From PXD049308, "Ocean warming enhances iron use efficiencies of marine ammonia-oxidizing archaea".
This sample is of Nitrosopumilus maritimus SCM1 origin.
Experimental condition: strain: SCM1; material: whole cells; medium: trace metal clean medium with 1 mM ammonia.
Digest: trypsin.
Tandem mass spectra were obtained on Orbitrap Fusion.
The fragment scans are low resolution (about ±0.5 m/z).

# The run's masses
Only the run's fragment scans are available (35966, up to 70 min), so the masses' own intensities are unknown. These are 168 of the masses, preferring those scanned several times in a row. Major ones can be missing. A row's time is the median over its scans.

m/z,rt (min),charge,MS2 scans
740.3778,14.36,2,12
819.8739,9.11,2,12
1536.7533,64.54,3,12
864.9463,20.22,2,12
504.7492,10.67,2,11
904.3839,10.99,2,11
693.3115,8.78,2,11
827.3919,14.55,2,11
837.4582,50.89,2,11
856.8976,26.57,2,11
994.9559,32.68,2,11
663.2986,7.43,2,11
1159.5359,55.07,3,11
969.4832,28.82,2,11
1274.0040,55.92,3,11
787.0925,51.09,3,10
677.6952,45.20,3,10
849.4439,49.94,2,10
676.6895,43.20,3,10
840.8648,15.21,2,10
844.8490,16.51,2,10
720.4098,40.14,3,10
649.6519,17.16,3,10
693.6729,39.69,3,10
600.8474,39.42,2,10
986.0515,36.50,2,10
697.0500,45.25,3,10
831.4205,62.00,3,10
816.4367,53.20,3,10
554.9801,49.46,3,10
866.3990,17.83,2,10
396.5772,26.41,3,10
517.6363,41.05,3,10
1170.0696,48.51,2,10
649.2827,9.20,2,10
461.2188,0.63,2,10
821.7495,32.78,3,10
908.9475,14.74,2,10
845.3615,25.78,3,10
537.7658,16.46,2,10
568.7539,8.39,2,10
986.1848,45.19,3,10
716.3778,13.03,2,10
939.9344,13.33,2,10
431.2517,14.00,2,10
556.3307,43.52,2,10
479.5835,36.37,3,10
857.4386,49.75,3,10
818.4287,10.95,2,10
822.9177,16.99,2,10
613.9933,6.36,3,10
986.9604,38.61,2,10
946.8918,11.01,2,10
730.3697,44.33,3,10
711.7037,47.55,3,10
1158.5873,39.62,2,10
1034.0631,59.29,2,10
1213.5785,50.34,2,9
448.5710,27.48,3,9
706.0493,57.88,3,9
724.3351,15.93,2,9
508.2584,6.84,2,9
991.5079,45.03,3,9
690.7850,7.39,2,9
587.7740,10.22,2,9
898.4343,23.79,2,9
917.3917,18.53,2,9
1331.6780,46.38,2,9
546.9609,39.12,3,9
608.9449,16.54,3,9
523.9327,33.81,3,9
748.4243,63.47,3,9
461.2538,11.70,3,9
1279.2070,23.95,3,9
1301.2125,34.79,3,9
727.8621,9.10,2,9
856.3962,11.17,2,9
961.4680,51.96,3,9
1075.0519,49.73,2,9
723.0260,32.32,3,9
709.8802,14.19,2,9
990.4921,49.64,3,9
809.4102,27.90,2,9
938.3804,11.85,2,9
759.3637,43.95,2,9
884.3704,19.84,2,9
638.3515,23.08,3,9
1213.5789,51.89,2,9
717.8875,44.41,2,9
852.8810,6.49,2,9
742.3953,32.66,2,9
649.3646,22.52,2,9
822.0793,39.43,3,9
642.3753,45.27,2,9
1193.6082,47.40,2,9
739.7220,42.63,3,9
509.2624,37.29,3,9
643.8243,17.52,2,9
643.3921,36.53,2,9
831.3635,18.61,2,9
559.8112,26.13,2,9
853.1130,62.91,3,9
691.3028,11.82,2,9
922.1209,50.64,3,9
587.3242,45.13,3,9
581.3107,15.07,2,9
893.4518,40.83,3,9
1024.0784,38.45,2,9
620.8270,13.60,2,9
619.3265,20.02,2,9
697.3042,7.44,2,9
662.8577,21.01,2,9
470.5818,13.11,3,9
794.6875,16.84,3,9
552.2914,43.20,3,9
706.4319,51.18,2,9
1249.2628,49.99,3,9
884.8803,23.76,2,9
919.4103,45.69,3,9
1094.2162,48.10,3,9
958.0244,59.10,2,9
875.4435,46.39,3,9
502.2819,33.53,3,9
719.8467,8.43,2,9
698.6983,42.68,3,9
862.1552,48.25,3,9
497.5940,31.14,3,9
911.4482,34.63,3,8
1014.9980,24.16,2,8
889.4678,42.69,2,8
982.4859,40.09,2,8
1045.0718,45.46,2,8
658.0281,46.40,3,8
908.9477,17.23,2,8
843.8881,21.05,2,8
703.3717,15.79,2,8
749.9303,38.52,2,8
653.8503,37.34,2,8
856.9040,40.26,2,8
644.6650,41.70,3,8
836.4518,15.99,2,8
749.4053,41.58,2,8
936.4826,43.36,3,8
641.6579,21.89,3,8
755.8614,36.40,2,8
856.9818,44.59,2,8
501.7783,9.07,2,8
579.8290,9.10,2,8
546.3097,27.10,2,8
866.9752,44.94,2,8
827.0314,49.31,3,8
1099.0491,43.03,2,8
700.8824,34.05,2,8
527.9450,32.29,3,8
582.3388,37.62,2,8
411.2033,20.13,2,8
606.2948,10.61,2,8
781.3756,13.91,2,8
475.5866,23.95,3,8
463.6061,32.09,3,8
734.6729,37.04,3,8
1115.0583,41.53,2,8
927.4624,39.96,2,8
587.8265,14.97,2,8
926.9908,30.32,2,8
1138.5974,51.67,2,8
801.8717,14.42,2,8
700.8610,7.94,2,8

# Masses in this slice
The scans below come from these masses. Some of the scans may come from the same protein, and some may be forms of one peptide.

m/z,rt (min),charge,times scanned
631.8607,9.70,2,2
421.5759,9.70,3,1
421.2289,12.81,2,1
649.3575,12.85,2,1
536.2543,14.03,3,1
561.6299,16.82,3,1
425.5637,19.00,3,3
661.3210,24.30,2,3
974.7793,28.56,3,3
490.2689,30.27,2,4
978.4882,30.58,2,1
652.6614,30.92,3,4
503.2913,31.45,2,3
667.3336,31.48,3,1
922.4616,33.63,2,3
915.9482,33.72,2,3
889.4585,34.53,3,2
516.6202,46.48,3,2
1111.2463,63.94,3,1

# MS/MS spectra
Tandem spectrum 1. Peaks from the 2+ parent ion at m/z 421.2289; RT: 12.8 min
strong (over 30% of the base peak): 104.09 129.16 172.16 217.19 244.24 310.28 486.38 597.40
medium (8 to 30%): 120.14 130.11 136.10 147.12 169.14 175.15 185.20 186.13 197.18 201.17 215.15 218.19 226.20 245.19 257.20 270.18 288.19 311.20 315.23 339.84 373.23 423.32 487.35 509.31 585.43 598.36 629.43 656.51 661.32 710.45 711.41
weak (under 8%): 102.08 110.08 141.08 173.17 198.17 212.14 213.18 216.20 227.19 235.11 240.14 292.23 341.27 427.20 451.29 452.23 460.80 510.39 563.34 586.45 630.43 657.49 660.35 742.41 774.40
Top hit: MISSIYK, probability 0.99
From: Chorismate synthase (aroC, A9A230)
Peaks accounted for: 129.16 (y(1)-H2O) | 136.10 (Imm-Y) | 147.12 (y(1)) | 217.19 (a(2)) | 245.19 (b(2)) | 292.23 (y(2)-H2O) | 310.28 (y(2)) | 423.32 (y(3)) | 597.40 (y(5)) | 598.36 (y(5) iso1) | 710.45 (y(6)) | 711.41 (y(6) iso1)

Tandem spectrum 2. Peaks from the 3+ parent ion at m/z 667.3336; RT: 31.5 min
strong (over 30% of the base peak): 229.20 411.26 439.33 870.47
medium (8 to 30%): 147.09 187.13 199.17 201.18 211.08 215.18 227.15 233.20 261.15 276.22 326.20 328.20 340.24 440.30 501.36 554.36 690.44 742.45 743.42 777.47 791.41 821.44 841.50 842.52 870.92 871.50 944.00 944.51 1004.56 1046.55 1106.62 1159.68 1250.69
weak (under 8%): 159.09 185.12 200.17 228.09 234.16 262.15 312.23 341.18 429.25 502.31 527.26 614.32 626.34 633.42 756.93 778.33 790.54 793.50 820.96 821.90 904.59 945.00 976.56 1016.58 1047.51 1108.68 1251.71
Top hit: IFVETC(cam)PHYLTLSYEK, probability 0.99
From: Dihydropyrimidinase (Nmar_0214, A9A2Y2)
Peaks accounted for: 147.09 (y(1)) | 233.20 (a(2)) | 261.15 (b(2)) | 276.22 (y(2)) | 439.33 (y(3)) | 440.30 (y(3) iso1) | 820.96 (y(13)²⁺) | 870.47 (y(14)²⁺) | 944.00 (y(15)²⁺) | 1016.58 (y(8)) | 1250.69 (y(10)) | 1251.71 (y(10) iso1)

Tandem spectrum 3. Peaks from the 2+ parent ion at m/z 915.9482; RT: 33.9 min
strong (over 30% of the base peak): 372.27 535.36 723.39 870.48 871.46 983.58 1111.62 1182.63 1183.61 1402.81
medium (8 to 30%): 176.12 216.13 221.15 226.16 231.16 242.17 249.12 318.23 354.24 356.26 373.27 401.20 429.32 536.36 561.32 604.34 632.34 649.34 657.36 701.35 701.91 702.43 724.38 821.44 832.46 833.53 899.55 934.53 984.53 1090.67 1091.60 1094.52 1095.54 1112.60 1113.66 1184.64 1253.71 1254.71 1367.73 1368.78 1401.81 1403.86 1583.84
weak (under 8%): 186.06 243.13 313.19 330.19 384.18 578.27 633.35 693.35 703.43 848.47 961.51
Top hit: FTSQNAAQIFGMYPQK, probability 0.99
From: Dihydropyrimidinase (Nmar_0214, A9A2Y2)
Peaks accounted for: 221.15 (a(2)) | 231.16 (b(2)-H2O) | 249.12 (b(2)) | 318.23 (b(3)-H2O) | 354.24 (y(3)-H2O) | 372.27 (y(3)) | 373.27 (y(3) iso1) | 535.36 (y(4)) | 536.36 (y(4) iso1) | 561.32 (b(5)-NH3) | 578.27 (b(5)) | 632.34 (b(6)-NH3) | 649.34 (b(6)) | 702.43 (b(7)-H2O) | 723.39 (y(6)) | 724.38 (y(6) iso1) | 833.53 (y(15)-H2O²⁺) | 848.47 (b(8)) | 870.48 (y(7)) | 961.51 (b(9)) | 983.58 (y(8)) | 984.53 (y(8) iso1) | 1090.67 (b(10)-H2O) | 1091.60 (b(10)-NH3) | 1094.52 (y(9)-NH3) | 1111.62 (y(9)) | 1112.60 (y(9) iso1) | 1182.63 (y(10)) | 1253.71 (y(11)) | 1254.71 (y(11) iso1) | 1367.73 (y(12))

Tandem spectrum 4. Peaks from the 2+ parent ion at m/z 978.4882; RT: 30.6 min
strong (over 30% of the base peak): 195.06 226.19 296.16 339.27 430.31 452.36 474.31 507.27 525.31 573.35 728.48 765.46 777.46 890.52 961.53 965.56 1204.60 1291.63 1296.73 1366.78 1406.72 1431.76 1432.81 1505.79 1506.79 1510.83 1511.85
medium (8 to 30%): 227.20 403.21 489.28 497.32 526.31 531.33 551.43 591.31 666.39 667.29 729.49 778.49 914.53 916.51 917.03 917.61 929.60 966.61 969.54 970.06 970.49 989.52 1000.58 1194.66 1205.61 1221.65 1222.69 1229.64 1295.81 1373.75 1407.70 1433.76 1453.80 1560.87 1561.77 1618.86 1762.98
Top hit: GHTTGAPITMVIWNSDQK, probability 0.90
From: Chorismate synthase (aroC, A9A230)
Peaks accounted for: 195.06 (b(2)) | 296.16 (b(3)) | 497.32 (a(6)) | 507.27 (b(6)-H2O) | 525.31 (b(6)) | 526.31 (b(6) iso1) | 591.31 (y(5)) | 777.46 (y(6)) | 890.52 (y(7)) | 969.54 (p-H2O²⁺) | 989.52 (y(8)) | 1204.60 (y(10)-NH3) | 1205.61 (y(10)-NH3 iso1) | 1221.65 (y(10)) | 1431.76 (y(12))

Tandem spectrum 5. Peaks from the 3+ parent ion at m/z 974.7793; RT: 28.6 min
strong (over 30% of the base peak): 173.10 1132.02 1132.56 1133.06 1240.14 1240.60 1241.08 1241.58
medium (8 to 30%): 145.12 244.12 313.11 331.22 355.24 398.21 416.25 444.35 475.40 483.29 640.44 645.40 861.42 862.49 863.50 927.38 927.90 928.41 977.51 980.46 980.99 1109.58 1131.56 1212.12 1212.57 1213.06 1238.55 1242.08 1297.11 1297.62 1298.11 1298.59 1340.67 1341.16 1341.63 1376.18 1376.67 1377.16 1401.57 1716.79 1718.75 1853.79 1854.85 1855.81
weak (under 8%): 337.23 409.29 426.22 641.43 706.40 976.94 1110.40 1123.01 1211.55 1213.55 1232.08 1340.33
Top hit: TAASLGC(cam)PVLVHAEDYESC(cam)GC(cam)GIQTAR, probability 0.99
From: Dihydropyrimidinase (Nmar_0214, A9A2Y2)
Peaks accounted for: 145.12 (a(2)) | 173.10 (b(2)) | 244.12 (b(3)) | 313.11 (b(4)-H2O) | 331.22 (b(4)) | 416.25 (a(5)) | 426.22 (b(5)-H2O) | 444.35 (b(5)) | 475.40 (y(4)) | 483.29 (b(6)-H2O) | 645.40 (y(6)) | 862.49 (y(8)) | 863.50 (y(8) iso1) | 927.38 (y(16)²⁺) | 976.94 (y(17)²⁺) | 1109.58 (y(10)) | 1110.40 (y(10) iso1) | 1131.56 (y(20)²⁺) | 1211.55 (y(21)²⁺) | 1238.55 (y(11)) | 1240.14 (y(22)²⁺) | 1340.33 (y(24)²⁺) | 1401.57 (y(12)) | 1716.79 (y(15)) | 1853.79 (y(16)) | 1854.85 (y(16) iso1)

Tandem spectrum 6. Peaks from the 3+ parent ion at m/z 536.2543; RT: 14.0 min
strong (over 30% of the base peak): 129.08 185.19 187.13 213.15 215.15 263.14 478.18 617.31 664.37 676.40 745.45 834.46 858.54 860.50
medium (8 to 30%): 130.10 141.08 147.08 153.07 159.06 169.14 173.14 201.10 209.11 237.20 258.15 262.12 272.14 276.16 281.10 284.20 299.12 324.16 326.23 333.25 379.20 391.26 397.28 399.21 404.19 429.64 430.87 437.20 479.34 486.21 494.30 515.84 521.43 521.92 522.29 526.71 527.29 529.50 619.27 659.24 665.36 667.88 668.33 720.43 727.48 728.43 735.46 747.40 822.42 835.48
Top hit: EKNQDGLSAWSESR, probability 0.99
From: Dihydropyrimidinase (Nmar_0214, A9A2Y2)
Peaks accounted for: 159.06 (Imm-W) | 258.15 (b(2)) | 262.12 (y(2)) | 391.26 (y(3)) | 478.18 (y(4)) | 479.34 (y(4) iso1) | 664.37 (y(5)) | 665.36 (y(5) iso1) | 735.46 (y(6)) | 822.42 (y(7))

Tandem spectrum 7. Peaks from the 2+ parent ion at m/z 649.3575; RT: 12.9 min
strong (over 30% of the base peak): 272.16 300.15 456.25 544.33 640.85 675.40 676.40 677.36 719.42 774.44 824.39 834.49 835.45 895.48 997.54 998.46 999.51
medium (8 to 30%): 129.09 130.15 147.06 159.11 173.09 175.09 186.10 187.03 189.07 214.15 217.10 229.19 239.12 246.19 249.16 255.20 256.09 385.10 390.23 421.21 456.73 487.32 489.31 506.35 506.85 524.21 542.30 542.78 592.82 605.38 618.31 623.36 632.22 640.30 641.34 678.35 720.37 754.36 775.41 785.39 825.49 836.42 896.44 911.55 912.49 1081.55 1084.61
Top hit: LTATHVMGGAIAR, probability 0.99
From: Chorismate synthase (aroC, A9A230)
Peaks accounted for: 175.09 (y(1)) | 246.19 (y(2)) | 456.25 (y(9)²⁺) | 487.32 (y(5)) | 506.35 (b(5)-H2O) | 506.85 (y(10)²⁺) | 524.21 (b(5)) | 542.30 (y(11)²⁺) | 544.33 (y(6)) | 592.82 (y(12)²⁺) | 605.38 (b(6)-H2O) | 623.36 (b(6)) | 640.30 (p-H2O²⁺) | 675.40 (y(7)) | 676.40 (y(7) iso1) | 754.36 (b(7)) | 774.44 (y(8)) | 775.41 (y(8) iso1) | 911.55 (y(9))

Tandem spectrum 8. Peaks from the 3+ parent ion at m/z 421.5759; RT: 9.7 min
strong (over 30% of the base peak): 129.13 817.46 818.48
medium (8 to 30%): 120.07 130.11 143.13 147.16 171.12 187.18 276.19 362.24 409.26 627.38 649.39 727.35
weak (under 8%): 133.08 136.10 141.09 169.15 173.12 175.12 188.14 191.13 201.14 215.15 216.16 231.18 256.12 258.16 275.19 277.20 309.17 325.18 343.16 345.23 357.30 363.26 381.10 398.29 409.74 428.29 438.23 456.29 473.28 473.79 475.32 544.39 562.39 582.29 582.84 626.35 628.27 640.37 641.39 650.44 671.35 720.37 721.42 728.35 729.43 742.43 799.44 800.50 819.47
Top hit: VAFKPASSISQK, probability 0.99
From: Chorismate synthase (aroC, A9A230)
Peaks accounted for: 120.07 (Imm-F) | 129.13 (y(1)-H2O) | 143.13 (a(2)) | 147.16 (y(1)) | 171.12 (b(2)) | 258.16 (y(2)-NH3) | 275.19 (y(2)) | 325.18 (y(6)²⁺) | 345.23 (y(3)-NH3) | 362.24 (y(3)) | 363.26 (y(3) iso1) | 409.26 (y(8)²⁺) | 428.29 (b(4)-H2O) | 473.28 (y(9)²⁺) | 475.32 (y(4)) | 544.39 (y(5)-H2O) | 562.39 (y(5)) | 649.39 (y(6)) | 650.44 (y(6) iso1) | 720.37 (y(7)) | 721.42 (y(7) iso1) | 817.46 (y(8)) | 818.48 (y(8) iso1)

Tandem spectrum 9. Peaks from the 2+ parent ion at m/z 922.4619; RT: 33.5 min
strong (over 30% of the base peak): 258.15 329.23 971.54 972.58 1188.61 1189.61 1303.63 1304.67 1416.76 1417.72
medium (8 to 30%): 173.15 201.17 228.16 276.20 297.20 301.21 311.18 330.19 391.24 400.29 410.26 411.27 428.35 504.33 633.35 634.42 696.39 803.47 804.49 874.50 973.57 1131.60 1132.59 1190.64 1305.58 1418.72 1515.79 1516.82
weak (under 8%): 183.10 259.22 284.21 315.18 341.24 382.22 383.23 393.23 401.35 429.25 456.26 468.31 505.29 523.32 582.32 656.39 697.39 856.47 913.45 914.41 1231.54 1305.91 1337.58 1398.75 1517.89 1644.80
Top hit: SIGAVLDGC(cam)PAGLEIDEK, probability 0.99
From: Chorismate synthase (aroC, A9A230)
Peaks accounted for: 173.15 (a(2)) | 183.10 (b(2)-H2O) | 201.17 (b(2)) | 258.15 (b(3)) | 276.20 (y(2)) | 301.21 (a(4)) | 311.18 (b(4)-H2O) | 329.23 (b(4)) | 391.24 (y(3)) | 400.29 (a(5)) | 410.26 (b(5)-H2O) | 428.35 (b(5)) | 429.25 (b(5) iso1) | 504.33 (y(4)) | 505.29 (y(4) iso1) | 523.32 (b(6)-H2O) | 633.35 (y(5)) | 634.42 (y(5) iso1) | 656.39 (b(7)) | 696.39 (b(8)-NH3) | 697.39 (b(8)-NH3 iso1) | 803.47 (y(7)) | 804.49 (y(7) iso1) | 874.50 (y(8)) | 913.45 (p-H2O²⁺) | 971.54 (y(9)) | 972.58 (y(9) iso1) | 1131.60 (y(10)) | 1188.61 (y(11)) | 1303.63 (y(12)) | 1304.67 (y(12) iso1) | 1398.75 (y(13)-H2O) | 1416.76 (y(13)) | 1515.79 (y(14))

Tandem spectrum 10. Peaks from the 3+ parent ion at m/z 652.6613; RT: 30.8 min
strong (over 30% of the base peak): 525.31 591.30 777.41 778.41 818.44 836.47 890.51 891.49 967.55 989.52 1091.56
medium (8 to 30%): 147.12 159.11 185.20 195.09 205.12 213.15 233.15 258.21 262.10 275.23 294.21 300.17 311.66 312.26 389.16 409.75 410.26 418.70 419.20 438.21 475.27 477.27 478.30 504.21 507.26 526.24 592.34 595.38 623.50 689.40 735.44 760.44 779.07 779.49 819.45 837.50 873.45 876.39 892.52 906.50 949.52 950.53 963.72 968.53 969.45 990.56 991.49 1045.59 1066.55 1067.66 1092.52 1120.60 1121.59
The same neutral mass as scan 4, in a different charge state and at about the same time. Shared peaks include that scan's b(2), b(6), y(5), y(6), y(7) and y(8).
Top hit: GHTTGAPITMVIWNSDQK, probability 0.99
From: Chorismate synthase (aroC, A9A230)
Peaks accounted for: 147.12 (y(1)) | 159.11 (Imm-W) | 195.09 (b(2)) | 258.21 (y(2)-NH3) | 275.23 (y(2)) | 311.66 (b(7)²⁺) | 409.75 (b(9)-H2O²⁺) | 418.70 (b(9)²⁺) | 475.27 (b(10)-H2O²⁺) | 477.27 (y(4)) | 507.26 (b(6)-H2O) | 525.31 (b(6)) | 526.24 (b(6) iso1) | 591.30 (y(5)) | 592.34 (y(5) iso1) | 735.44 (b(8)) | 777.41 (y(6)) | 778.41 (y(6) iso1) | 818.44 (b(9)-H2O) | 819.45 (b(9)-H2O iso1) | 836.47 (b(9)) | 837.50 (b(9) iso1) | 873.45 (y(7)-NH3) | 890.51 (y(7)) | 891.49 (y(7) iso1) | 949.52 (b(10)-H2O) | 950.53 (b(10)-H2O iso1) | 967.55 (b(10)) | 968.53 (b(10) iso1) | 989.52 (y(8)) | 990.56 (y(8) iso1) | 1066.55 (b(11)) | 1067.66 (b(11) iso1) | 1120.60 (y(9)) | 1121.59 (y(9) iso1)

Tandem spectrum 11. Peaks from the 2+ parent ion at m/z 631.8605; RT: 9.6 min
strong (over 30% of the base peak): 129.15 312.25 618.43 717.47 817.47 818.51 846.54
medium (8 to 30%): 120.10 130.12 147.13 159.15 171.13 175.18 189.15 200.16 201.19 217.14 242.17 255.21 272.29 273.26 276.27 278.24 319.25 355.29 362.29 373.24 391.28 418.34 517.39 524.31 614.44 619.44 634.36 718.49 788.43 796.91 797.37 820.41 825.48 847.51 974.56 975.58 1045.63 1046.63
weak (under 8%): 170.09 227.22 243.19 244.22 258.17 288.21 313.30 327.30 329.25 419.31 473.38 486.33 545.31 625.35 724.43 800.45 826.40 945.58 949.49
The same neutral mass as scan 8, in a different charge state and at about the same time. Shared peaks include scan 8's b(2), y(1), y(3), y(8) and y(9)²⁺.
Top hit: VAFKPASSISQK, probability 0.99
From: Chorismate synthase (aroC, A9A230)
Peaks accounted for: 120.10 (Imm-F) | 129.15 (y(1)-H2O) | 147.13 (y(1)) | 171.13 (b(2)) | 258.17 (y(2)-NH3) | 362.29 (y(3)) | 418.34 (a(4)) | 473.38 (y(9)²⁺) | 545.31 (y(5)-NH3) | 614.44 (b(6)) | 788.43 (b(8)) | 800.45 (y(8)-NH3) | 817.47 (y(8)) | 818.51 (y(8) iso1) | 945.58 (y(9))

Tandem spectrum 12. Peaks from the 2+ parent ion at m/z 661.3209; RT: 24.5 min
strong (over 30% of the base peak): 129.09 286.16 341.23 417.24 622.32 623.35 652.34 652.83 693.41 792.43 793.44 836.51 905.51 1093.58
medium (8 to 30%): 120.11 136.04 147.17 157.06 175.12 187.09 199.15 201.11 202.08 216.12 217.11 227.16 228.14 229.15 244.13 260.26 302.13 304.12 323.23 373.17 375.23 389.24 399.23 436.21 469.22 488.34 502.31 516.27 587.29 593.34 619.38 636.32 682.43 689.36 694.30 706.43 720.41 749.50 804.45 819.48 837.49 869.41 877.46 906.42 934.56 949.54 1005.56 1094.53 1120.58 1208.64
Top hit: NSDADVTMIDLK, probability 0.90 or IDGMIVAPC(cam)SMK, probability 0.05
From: Dihydropyrimidinase (Nmar_0214, A9A2Y2)
Fragments explained for the first candidate: 129.09 (y(1)-H2O) | 147.17 (y(1)) | 260.26 (y(2)) | 375.23 (y(3)) | 488.34 (y(4)) | 619.38 (y(5)) | 652.34 (p-H2O²⁺) | 720.41 (y(6)) | 819.48 (y(7)) | 934.56 (y(8)) | 1005.56 (y(9)) | 1120.58 (y(10))

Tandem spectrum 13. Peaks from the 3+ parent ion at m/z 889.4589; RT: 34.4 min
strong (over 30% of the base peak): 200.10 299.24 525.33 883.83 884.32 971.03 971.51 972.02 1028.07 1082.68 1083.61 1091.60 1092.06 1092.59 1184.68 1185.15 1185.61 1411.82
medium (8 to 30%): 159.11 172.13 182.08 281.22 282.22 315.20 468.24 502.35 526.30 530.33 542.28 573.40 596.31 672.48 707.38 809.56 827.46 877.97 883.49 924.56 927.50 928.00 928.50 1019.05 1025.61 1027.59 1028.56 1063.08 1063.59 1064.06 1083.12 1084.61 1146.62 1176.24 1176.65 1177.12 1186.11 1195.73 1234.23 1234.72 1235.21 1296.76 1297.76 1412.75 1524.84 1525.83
Top hit: QAVWGALSSNQIDTIGTDHVANQLK, probability 0.99
From: Dihydropyrimidinase (Nmar_0214, A9A2Y2)
Peaks accounted for: 159.11 (Imm-W) | 172.13 (a(2)) | 182.08 (b(2)-H2O) | 200.10 (b(2)) | 281.22 (b(3)-H2O) | 282.22 (b(3)-NH3) | 299.24 (b(3)) | 468.24 (b(4)-NH3) | 502.35 (y(4)) | 525.33 (b(5)-NH3) | 526.30 (b(5)-NH3 iso1) | 542.28 (b(5)) | 573.40 (y(5)) | 596.31 (b(6)-NH3) | 672.48 (y(6)) | 809.56 (y(7)) | 884.32 (y(16)²⁺) | 924.56 (y(8)) | 927.50 (y(17)²⁺) | 971.03 (y(18)²⁺) | 1025.61 (y(9)) | 1027.59 (y(19)²⁺) | 1063.08 (y(20)²⁺) | 1082.68 (y(10)) | 1092.06 (y(21)²⁺) | 1184.68 (y(22)²⁺) | 1195.73 (y(11)) | 1234.23 (y(23)²⁺) | 1296.76 (y(12)) | 1297.76 (y(12) iso1) | 1411.82 (y(13)) | 1412.75 (y(13) iso1) | 1524.84 (y(14)) | 1525.83 (y(14) iso1)

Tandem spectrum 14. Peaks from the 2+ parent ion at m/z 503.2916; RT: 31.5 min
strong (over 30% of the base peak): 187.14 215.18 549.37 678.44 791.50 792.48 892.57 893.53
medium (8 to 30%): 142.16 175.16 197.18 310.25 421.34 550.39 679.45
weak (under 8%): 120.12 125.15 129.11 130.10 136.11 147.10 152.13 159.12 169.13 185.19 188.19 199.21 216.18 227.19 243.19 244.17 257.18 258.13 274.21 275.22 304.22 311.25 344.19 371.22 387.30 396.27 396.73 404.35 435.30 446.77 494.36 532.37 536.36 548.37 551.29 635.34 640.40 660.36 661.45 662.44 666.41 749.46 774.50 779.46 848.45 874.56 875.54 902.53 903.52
Top hit: ITLEQFVR, probability 0.99
From: Dihydropyrimidinase (Nmar_0214, A9A2Y2)
Peaks accounted for: 120.12 (Imm-F) | 175.16 (y(1)) | 187.14 (a(2)) | 197.18 (b(2)-H2O) | 215.18 (b(2)) | 257.18 (y(2)-NH3) | 274.21 (y(2)) | 310.25 (b(3)-H2O) | 396.27 (y(6)²⁺) | 404.35 (y(3)-NH3) | 421.34 (y(3)) | 446.77 (y(7)²⁺) | 494.36 (p-H2O²⁺) | 532.37 (y(4)-NH3) | 549.37 (y(4)) | 550.39 (y(4) iso1) | 660.36 (y(5)-H2O) | 661.45 (y(5)-NH3) | 662.44 (y(5)-NH3 iso1) | 678.44 (y(5)) | 679.45 (y(5) iso1) | 774.50 (y(6)-NH3) | 791.50 (y(6)) | 792.48 (y(6) iso1) | 874.56 (y(7)-H2O) | 892.57 (y(7)) | 893.53 (y(7) iso1)

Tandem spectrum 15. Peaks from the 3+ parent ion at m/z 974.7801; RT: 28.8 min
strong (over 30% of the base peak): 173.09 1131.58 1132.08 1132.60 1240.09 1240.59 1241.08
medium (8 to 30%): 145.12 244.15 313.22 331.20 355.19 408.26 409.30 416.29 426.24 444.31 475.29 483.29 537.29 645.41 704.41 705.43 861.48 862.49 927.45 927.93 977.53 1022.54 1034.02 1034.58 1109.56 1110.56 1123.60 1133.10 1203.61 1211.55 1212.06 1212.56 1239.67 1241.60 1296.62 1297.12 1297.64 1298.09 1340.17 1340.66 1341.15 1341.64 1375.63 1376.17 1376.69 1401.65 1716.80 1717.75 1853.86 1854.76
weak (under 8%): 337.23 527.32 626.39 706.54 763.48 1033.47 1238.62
Same precursor as scan 5 and at about the same time. The peaks in common include that scan's y(12), y(15), y(16), y(16)²⁺, y(20)²⁺, y(21)²⁺, y(22)²⁺ and y(24)²⁺.
Top hit: TAASLGC(cam)PVLVHAEDYESC(cam)GC(cam)GIQTAR, probability 0.99
From: Dihydropyrimidinase (Nmar_0214, A9A2Y2)
Peaks accounted for: 145.12 (a(2)) | 173.09 (b(2)) | 244.15 (b(3)) | 313.22 (b(4)-H2O) | 331.20 (b(4)) | 416.29 (a(5)) | 426.24 (b(5)-H2O) | 444.31 (b(5)) | 475.29 (y(4)) | 483.29 (b(6)-H2O) | 645.41 (y(6)) | 862.49 (y(8)) | 927.45 (y(16)²⁺) | 1022.54 (y(9)) | 1033.47 (y(18)²⁺) | 1109.56 (y(10)) | 1110.56 (y(10) iso1) | 1131.58 (y(20)²⁺) | 1211.55 (y(21)²⁺) | 1238.62 (y(11)) | 1240.09 (y(22)²⁺) | 1296.62 (y(23)²⁺) | 1340.17 (y(24)²⁺) | 1375.63 (y(25)²⁺) | 1401.65 (y(12)) | 1716.80 (y(15)) | 1717.75 (y(15) iso1) | 1853.86 (y(16)) | 1854.76 (y(16) iso1)

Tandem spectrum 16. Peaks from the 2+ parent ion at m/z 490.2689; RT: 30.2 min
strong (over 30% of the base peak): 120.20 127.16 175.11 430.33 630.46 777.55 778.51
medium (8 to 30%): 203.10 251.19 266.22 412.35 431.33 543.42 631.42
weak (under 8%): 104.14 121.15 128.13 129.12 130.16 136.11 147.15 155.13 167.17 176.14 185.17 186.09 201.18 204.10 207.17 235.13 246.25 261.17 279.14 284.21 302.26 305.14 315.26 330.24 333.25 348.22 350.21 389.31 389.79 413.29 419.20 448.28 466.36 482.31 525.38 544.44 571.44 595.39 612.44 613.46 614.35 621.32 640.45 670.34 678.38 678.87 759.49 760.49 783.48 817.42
Top hit: AMFSIPSVK, probability 0.99
From: Chorismate synthase (aroC, A9A230)
Peaks accounted for: 104.14 (Imm-M) | 120.20 (Imm-F) | 129.12 (y(1)-H2O) | 147.15 (y(1)) | 175.11 (a(2)) | 185.17 (b(2)-H2O) | 203.10 (b(2)) | 246.25 (y(2)) | 315.26 (y(3)-H2O) | 333.25 (y(3)) | 350.21 (b(3)) | 389.31 (y(7)²⁺) | 412.35 (y(4)-H2O) | 419.20 (b(4)-H2O) | 430.33 (y(4)) | 431.33 (y(4) iso1) | 525.38 (y(5)-H2O) | 543.42 (y(5)) | 544.44 (y(5) iso1) | 612.44 (y(6)-H2O) | 613.46 (y(6)-NH3) | 630.46 (y(6)) | 631.42 (y(6) iso1) | 759.49 (y(7)-H2O) | 777.55 (y(7)) | 778.51 (y(7) iso1)

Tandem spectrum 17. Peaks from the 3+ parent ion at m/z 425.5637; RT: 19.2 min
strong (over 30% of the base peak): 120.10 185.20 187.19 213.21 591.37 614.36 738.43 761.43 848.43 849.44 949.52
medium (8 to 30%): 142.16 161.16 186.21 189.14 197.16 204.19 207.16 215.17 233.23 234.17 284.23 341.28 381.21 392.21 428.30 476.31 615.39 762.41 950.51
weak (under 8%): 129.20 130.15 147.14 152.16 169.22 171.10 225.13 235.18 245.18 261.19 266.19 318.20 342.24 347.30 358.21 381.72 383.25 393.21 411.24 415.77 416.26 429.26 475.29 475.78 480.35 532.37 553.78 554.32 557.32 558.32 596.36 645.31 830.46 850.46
Top hit: LVLTSFGESHGK, probability 0.99
From: Chorismate synthase (aroC, A9A230)
Peaks accounted for: 120.10 (Imm-F) | 129.20 (y(1)-H2O) | 147.14 (y(1)) | 185.20 (a(2)) | 187.19 (y(2)-NH3) | 204.19 (y(2)) | 213.21 (b(2)) | 341.28 (y(3)) | 381.21 (y(7)²⁺) | 411.24 (y(4)-NH3) | 428.30 (y(4)) | 429.26 (y(4) iso1) | 475.29 (y(9)²⁺) | 557.32 (y(5)) | 596.36 (y(6)-H2O) | 614.36 (y(6)) | 615.39 (y(6) iso1) | 761.43 (y(7)) | 762.41 (y(7) iso1) | 830.46 (y(8)-H2O) | 848.43 (y(8)) | 849.44 (y(8) iso1) | 949.52 (y(9)) | 950.51 (y(9) iso1)

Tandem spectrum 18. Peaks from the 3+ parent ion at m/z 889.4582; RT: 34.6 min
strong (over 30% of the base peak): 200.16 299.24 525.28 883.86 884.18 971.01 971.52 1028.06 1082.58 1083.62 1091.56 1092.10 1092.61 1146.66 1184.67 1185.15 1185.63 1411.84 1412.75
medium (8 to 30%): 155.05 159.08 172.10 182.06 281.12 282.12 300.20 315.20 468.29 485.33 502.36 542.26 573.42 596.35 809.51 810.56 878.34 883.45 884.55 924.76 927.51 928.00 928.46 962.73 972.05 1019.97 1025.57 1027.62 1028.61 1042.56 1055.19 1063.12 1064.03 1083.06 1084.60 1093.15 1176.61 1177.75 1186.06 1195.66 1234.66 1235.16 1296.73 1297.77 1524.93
Same precursor as scan 13 and at about the same time. The peaks in common include that scan's y(14), y(16)²⁺, y(17)²⁺, y(18)²⁺, y(19)²⁺, y(20)²⁺, y(21)²⁺ and y(22)²⁺.
Top hit: QAVWGALSSNQIDTIGTDHVANQLK, probability 0.99
From: Dihydropyrimidinase (Nmar_0214, A9A2Y2)
Peaks accounted for: 159.08 (Imm-W) | 172.10 (a(2)) | 182.06 (b(2)-H2O) | 200.16 (b(2)) | 281.12 (b(3)-H2O) | 282.12 (b(3)-NH3) | 299.24 (b(3)) | 468.29 (b(4)-NH3) | 485.33 (b(4)) | 502.36 (y(4)) | 525.28 (b(5)-NH3) | 542.26 (b(5)) | 573.42 (y(5)) | 596.35 (b(6)-NH3) | 809.51 (y(7)) | 884.18 (y(16)²⁺) | 924.76 (y(8)) | 927.51 (y(17)²⁺) | 971.01 (y(18)²⁺) | 1025.57 (y(9)) | 1027.62 (y(19)²⁺) | 1063.12 (y(20)²⁺) | 1082.58 (y(10)) | 1091.56 (y(21)²⁺) | 1177.75 (y(11)-H2O) | 1184.67 (y(22)²⁺) | 1195.66 (y(11)) | 1296.73 (y(12)) | 1297.77 (y(12) iso1) | 1411.84 (y(13)) | 1412.75 (y(13) iso1) | 1524.93 (y(14))

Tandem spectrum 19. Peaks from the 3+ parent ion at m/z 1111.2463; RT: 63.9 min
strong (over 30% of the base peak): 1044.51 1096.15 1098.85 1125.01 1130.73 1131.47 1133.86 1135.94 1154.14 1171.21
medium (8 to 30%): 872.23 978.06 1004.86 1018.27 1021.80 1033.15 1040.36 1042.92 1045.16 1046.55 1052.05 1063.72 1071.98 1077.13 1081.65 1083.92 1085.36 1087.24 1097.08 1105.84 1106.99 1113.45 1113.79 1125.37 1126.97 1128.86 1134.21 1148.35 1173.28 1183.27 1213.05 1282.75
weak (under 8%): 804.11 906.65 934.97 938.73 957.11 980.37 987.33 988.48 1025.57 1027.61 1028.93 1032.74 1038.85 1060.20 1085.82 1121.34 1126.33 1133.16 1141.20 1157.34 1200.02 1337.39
Top hit: GDSLGGIIESITTNVPVGLGEPIFSSLESDLSK, probability 0.60
From: Chorismate synthase (aroC, A9A230), if the peptide is right
Peaks accounted for: 1044.51 (y(20)²⁺)

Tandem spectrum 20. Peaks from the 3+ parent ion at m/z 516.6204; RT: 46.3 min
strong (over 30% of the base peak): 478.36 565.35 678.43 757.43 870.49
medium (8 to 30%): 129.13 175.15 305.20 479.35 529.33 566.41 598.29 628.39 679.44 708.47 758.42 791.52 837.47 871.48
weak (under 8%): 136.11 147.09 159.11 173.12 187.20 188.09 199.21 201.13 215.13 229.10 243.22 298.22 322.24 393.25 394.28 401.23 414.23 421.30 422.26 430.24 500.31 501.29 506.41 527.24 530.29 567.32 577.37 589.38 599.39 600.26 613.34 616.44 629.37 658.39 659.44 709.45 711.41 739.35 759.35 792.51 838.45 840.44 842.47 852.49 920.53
Top hit: KEGDVVEIISGVFR, probability 0.99
From: Chorismate synthase (aroC, A9A230)
Peaks accounted for: 175.15 (y(1)) | 298.22 (b(3)-NH3) | 305.20 (y(2)-NH3) | 322.24 (y(2)) | 421.30 (y(3)) | 430.24 (b(4)) | 478.36 (y(4)) | 479.35 (y(4) iso1) | 529.33 (b(5)) | 530.29 (b(5) iso1) | 565.35 (y(5)) | 566.41 (y(5) iso1) | 628.39 (b(6)) | 629.37 (b(6) iso1) | 678.43 (y(6)) | 679.44 (y(6) iso1) | 757.43 (b(7)) | 758.42 (b(7) iso1) | 791.52 (y(7)) | 792.51 (y(7) iso1) | 852.49 (b(8)-H2O) | 870.49 (b(8)) | 871.48 (b(8) iso1) | 920.53 (y(8))

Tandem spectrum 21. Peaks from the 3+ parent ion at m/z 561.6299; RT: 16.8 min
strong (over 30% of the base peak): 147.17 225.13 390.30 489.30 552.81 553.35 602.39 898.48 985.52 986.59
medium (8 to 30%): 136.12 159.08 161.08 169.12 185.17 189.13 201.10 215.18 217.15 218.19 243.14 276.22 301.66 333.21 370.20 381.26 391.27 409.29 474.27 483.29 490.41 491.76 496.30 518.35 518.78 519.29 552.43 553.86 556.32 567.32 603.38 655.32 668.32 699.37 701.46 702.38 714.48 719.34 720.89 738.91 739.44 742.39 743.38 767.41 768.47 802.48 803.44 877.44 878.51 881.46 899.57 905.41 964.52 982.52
Top hit: STLDHNVNTVLVNEK, probability 0.99
From: Uncharacterized protein (Nmar_0118, A9A157)
Peaks accounted for: 147.17 (y(1)) | 161.08 (a(2)) | 189.13 (b(2)) | 276.22 (y(2)) | 390.30 (y(3)) | 391.27 (y(3) iso1) | 489.30 (y(4)) | 490.41 (y(4) iso1) | 491.76 (b(9)²⁺) | 602.39 (y(5)) | 603.38 (y(5) iso1) | 668.32 (b(6)) | 701.46 (y(6)) | 702.38 (y(6) iso1) | 767.41 (b(7)) | 768.47 (b(7) iso1) | 802.48 (y(7)) | 881.46 (b(8)) | 964.52 (b(9)-H2O) | 982.52 (b(9))

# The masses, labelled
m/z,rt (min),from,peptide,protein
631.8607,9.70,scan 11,VAFKPASSISQK,aroC
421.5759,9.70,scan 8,VAFKPASSISQK,aroC
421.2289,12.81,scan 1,MISSIYK,aroC
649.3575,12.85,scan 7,LTATHVMGGAIAR,aroC
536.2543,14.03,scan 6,EKNQDGLSAWSESR,Dihydropyrimidinase (A9A2Y2)
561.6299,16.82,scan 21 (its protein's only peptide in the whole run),STLDHNVNTVLVNEK,Uncharacterized protein (A9A157) (rests on one peptide)
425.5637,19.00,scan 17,LVLTSFGESHGK,aroC
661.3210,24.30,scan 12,NSDADVTMIDLK,Dihydropyrimidinase (A9A2Y2)
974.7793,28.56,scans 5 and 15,TAASLGC(cam)PVLVHAEDYESC(cam)GC(cam)GIQTAR,Dihydropyrimidinase (A9A2Y2)
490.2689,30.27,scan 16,AMFSIPSVK,aroC
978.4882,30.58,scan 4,GHTTGAPITMVIWNSDQK,aroC
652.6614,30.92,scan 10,GHTTGAPITMVIWNSDQK,aroC
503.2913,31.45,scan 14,ITLEQFVR,Dihydropyrimidinase (A9A2Y2)
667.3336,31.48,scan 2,IFVETC(cam)PHYLTLSYEK,Dihydropyrimidinase (A9A2Y2)
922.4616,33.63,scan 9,SIGAVLDGC(cam)PAGLEIDEK,aroC
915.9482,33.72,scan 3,FTSQNAAQIFGMYPQK,Dihydropyrimidinase (A9A2Y2)
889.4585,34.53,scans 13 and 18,QAVWGALSSNQIDTIGTDHVANQLK,Dihydropyrimidinase (A9A2Y2)
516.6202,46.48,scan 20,KEGDVVEIISGVFR,aroC
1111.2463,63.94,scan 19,GDSLGGIIESITTNVPVGLGEPIFSSLESDLSK (uncertain),"aroC, if the peptide is right"

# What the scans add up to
- Scans 1, 4, 7, 8, 9, 10, 11, 16, 17 and 20: 8 peptides of Chorismate synthase (aroC, A9A230). These scans cover residues 11-40, 61-92, 132-144, 175-181, 239-247 and 300-311 of its 365 residues. Scan 19 may belong here too.
- Scans 2, 3, 5, 6, 12, 13, 14, 15 and 18: 7 peptides of Dihydropyrimidinase (Nmar_0214, A9A2Y2). These scans cover residues 184-224, 271-286, 305-329, 364-387 and 393-404 of its 464 residues.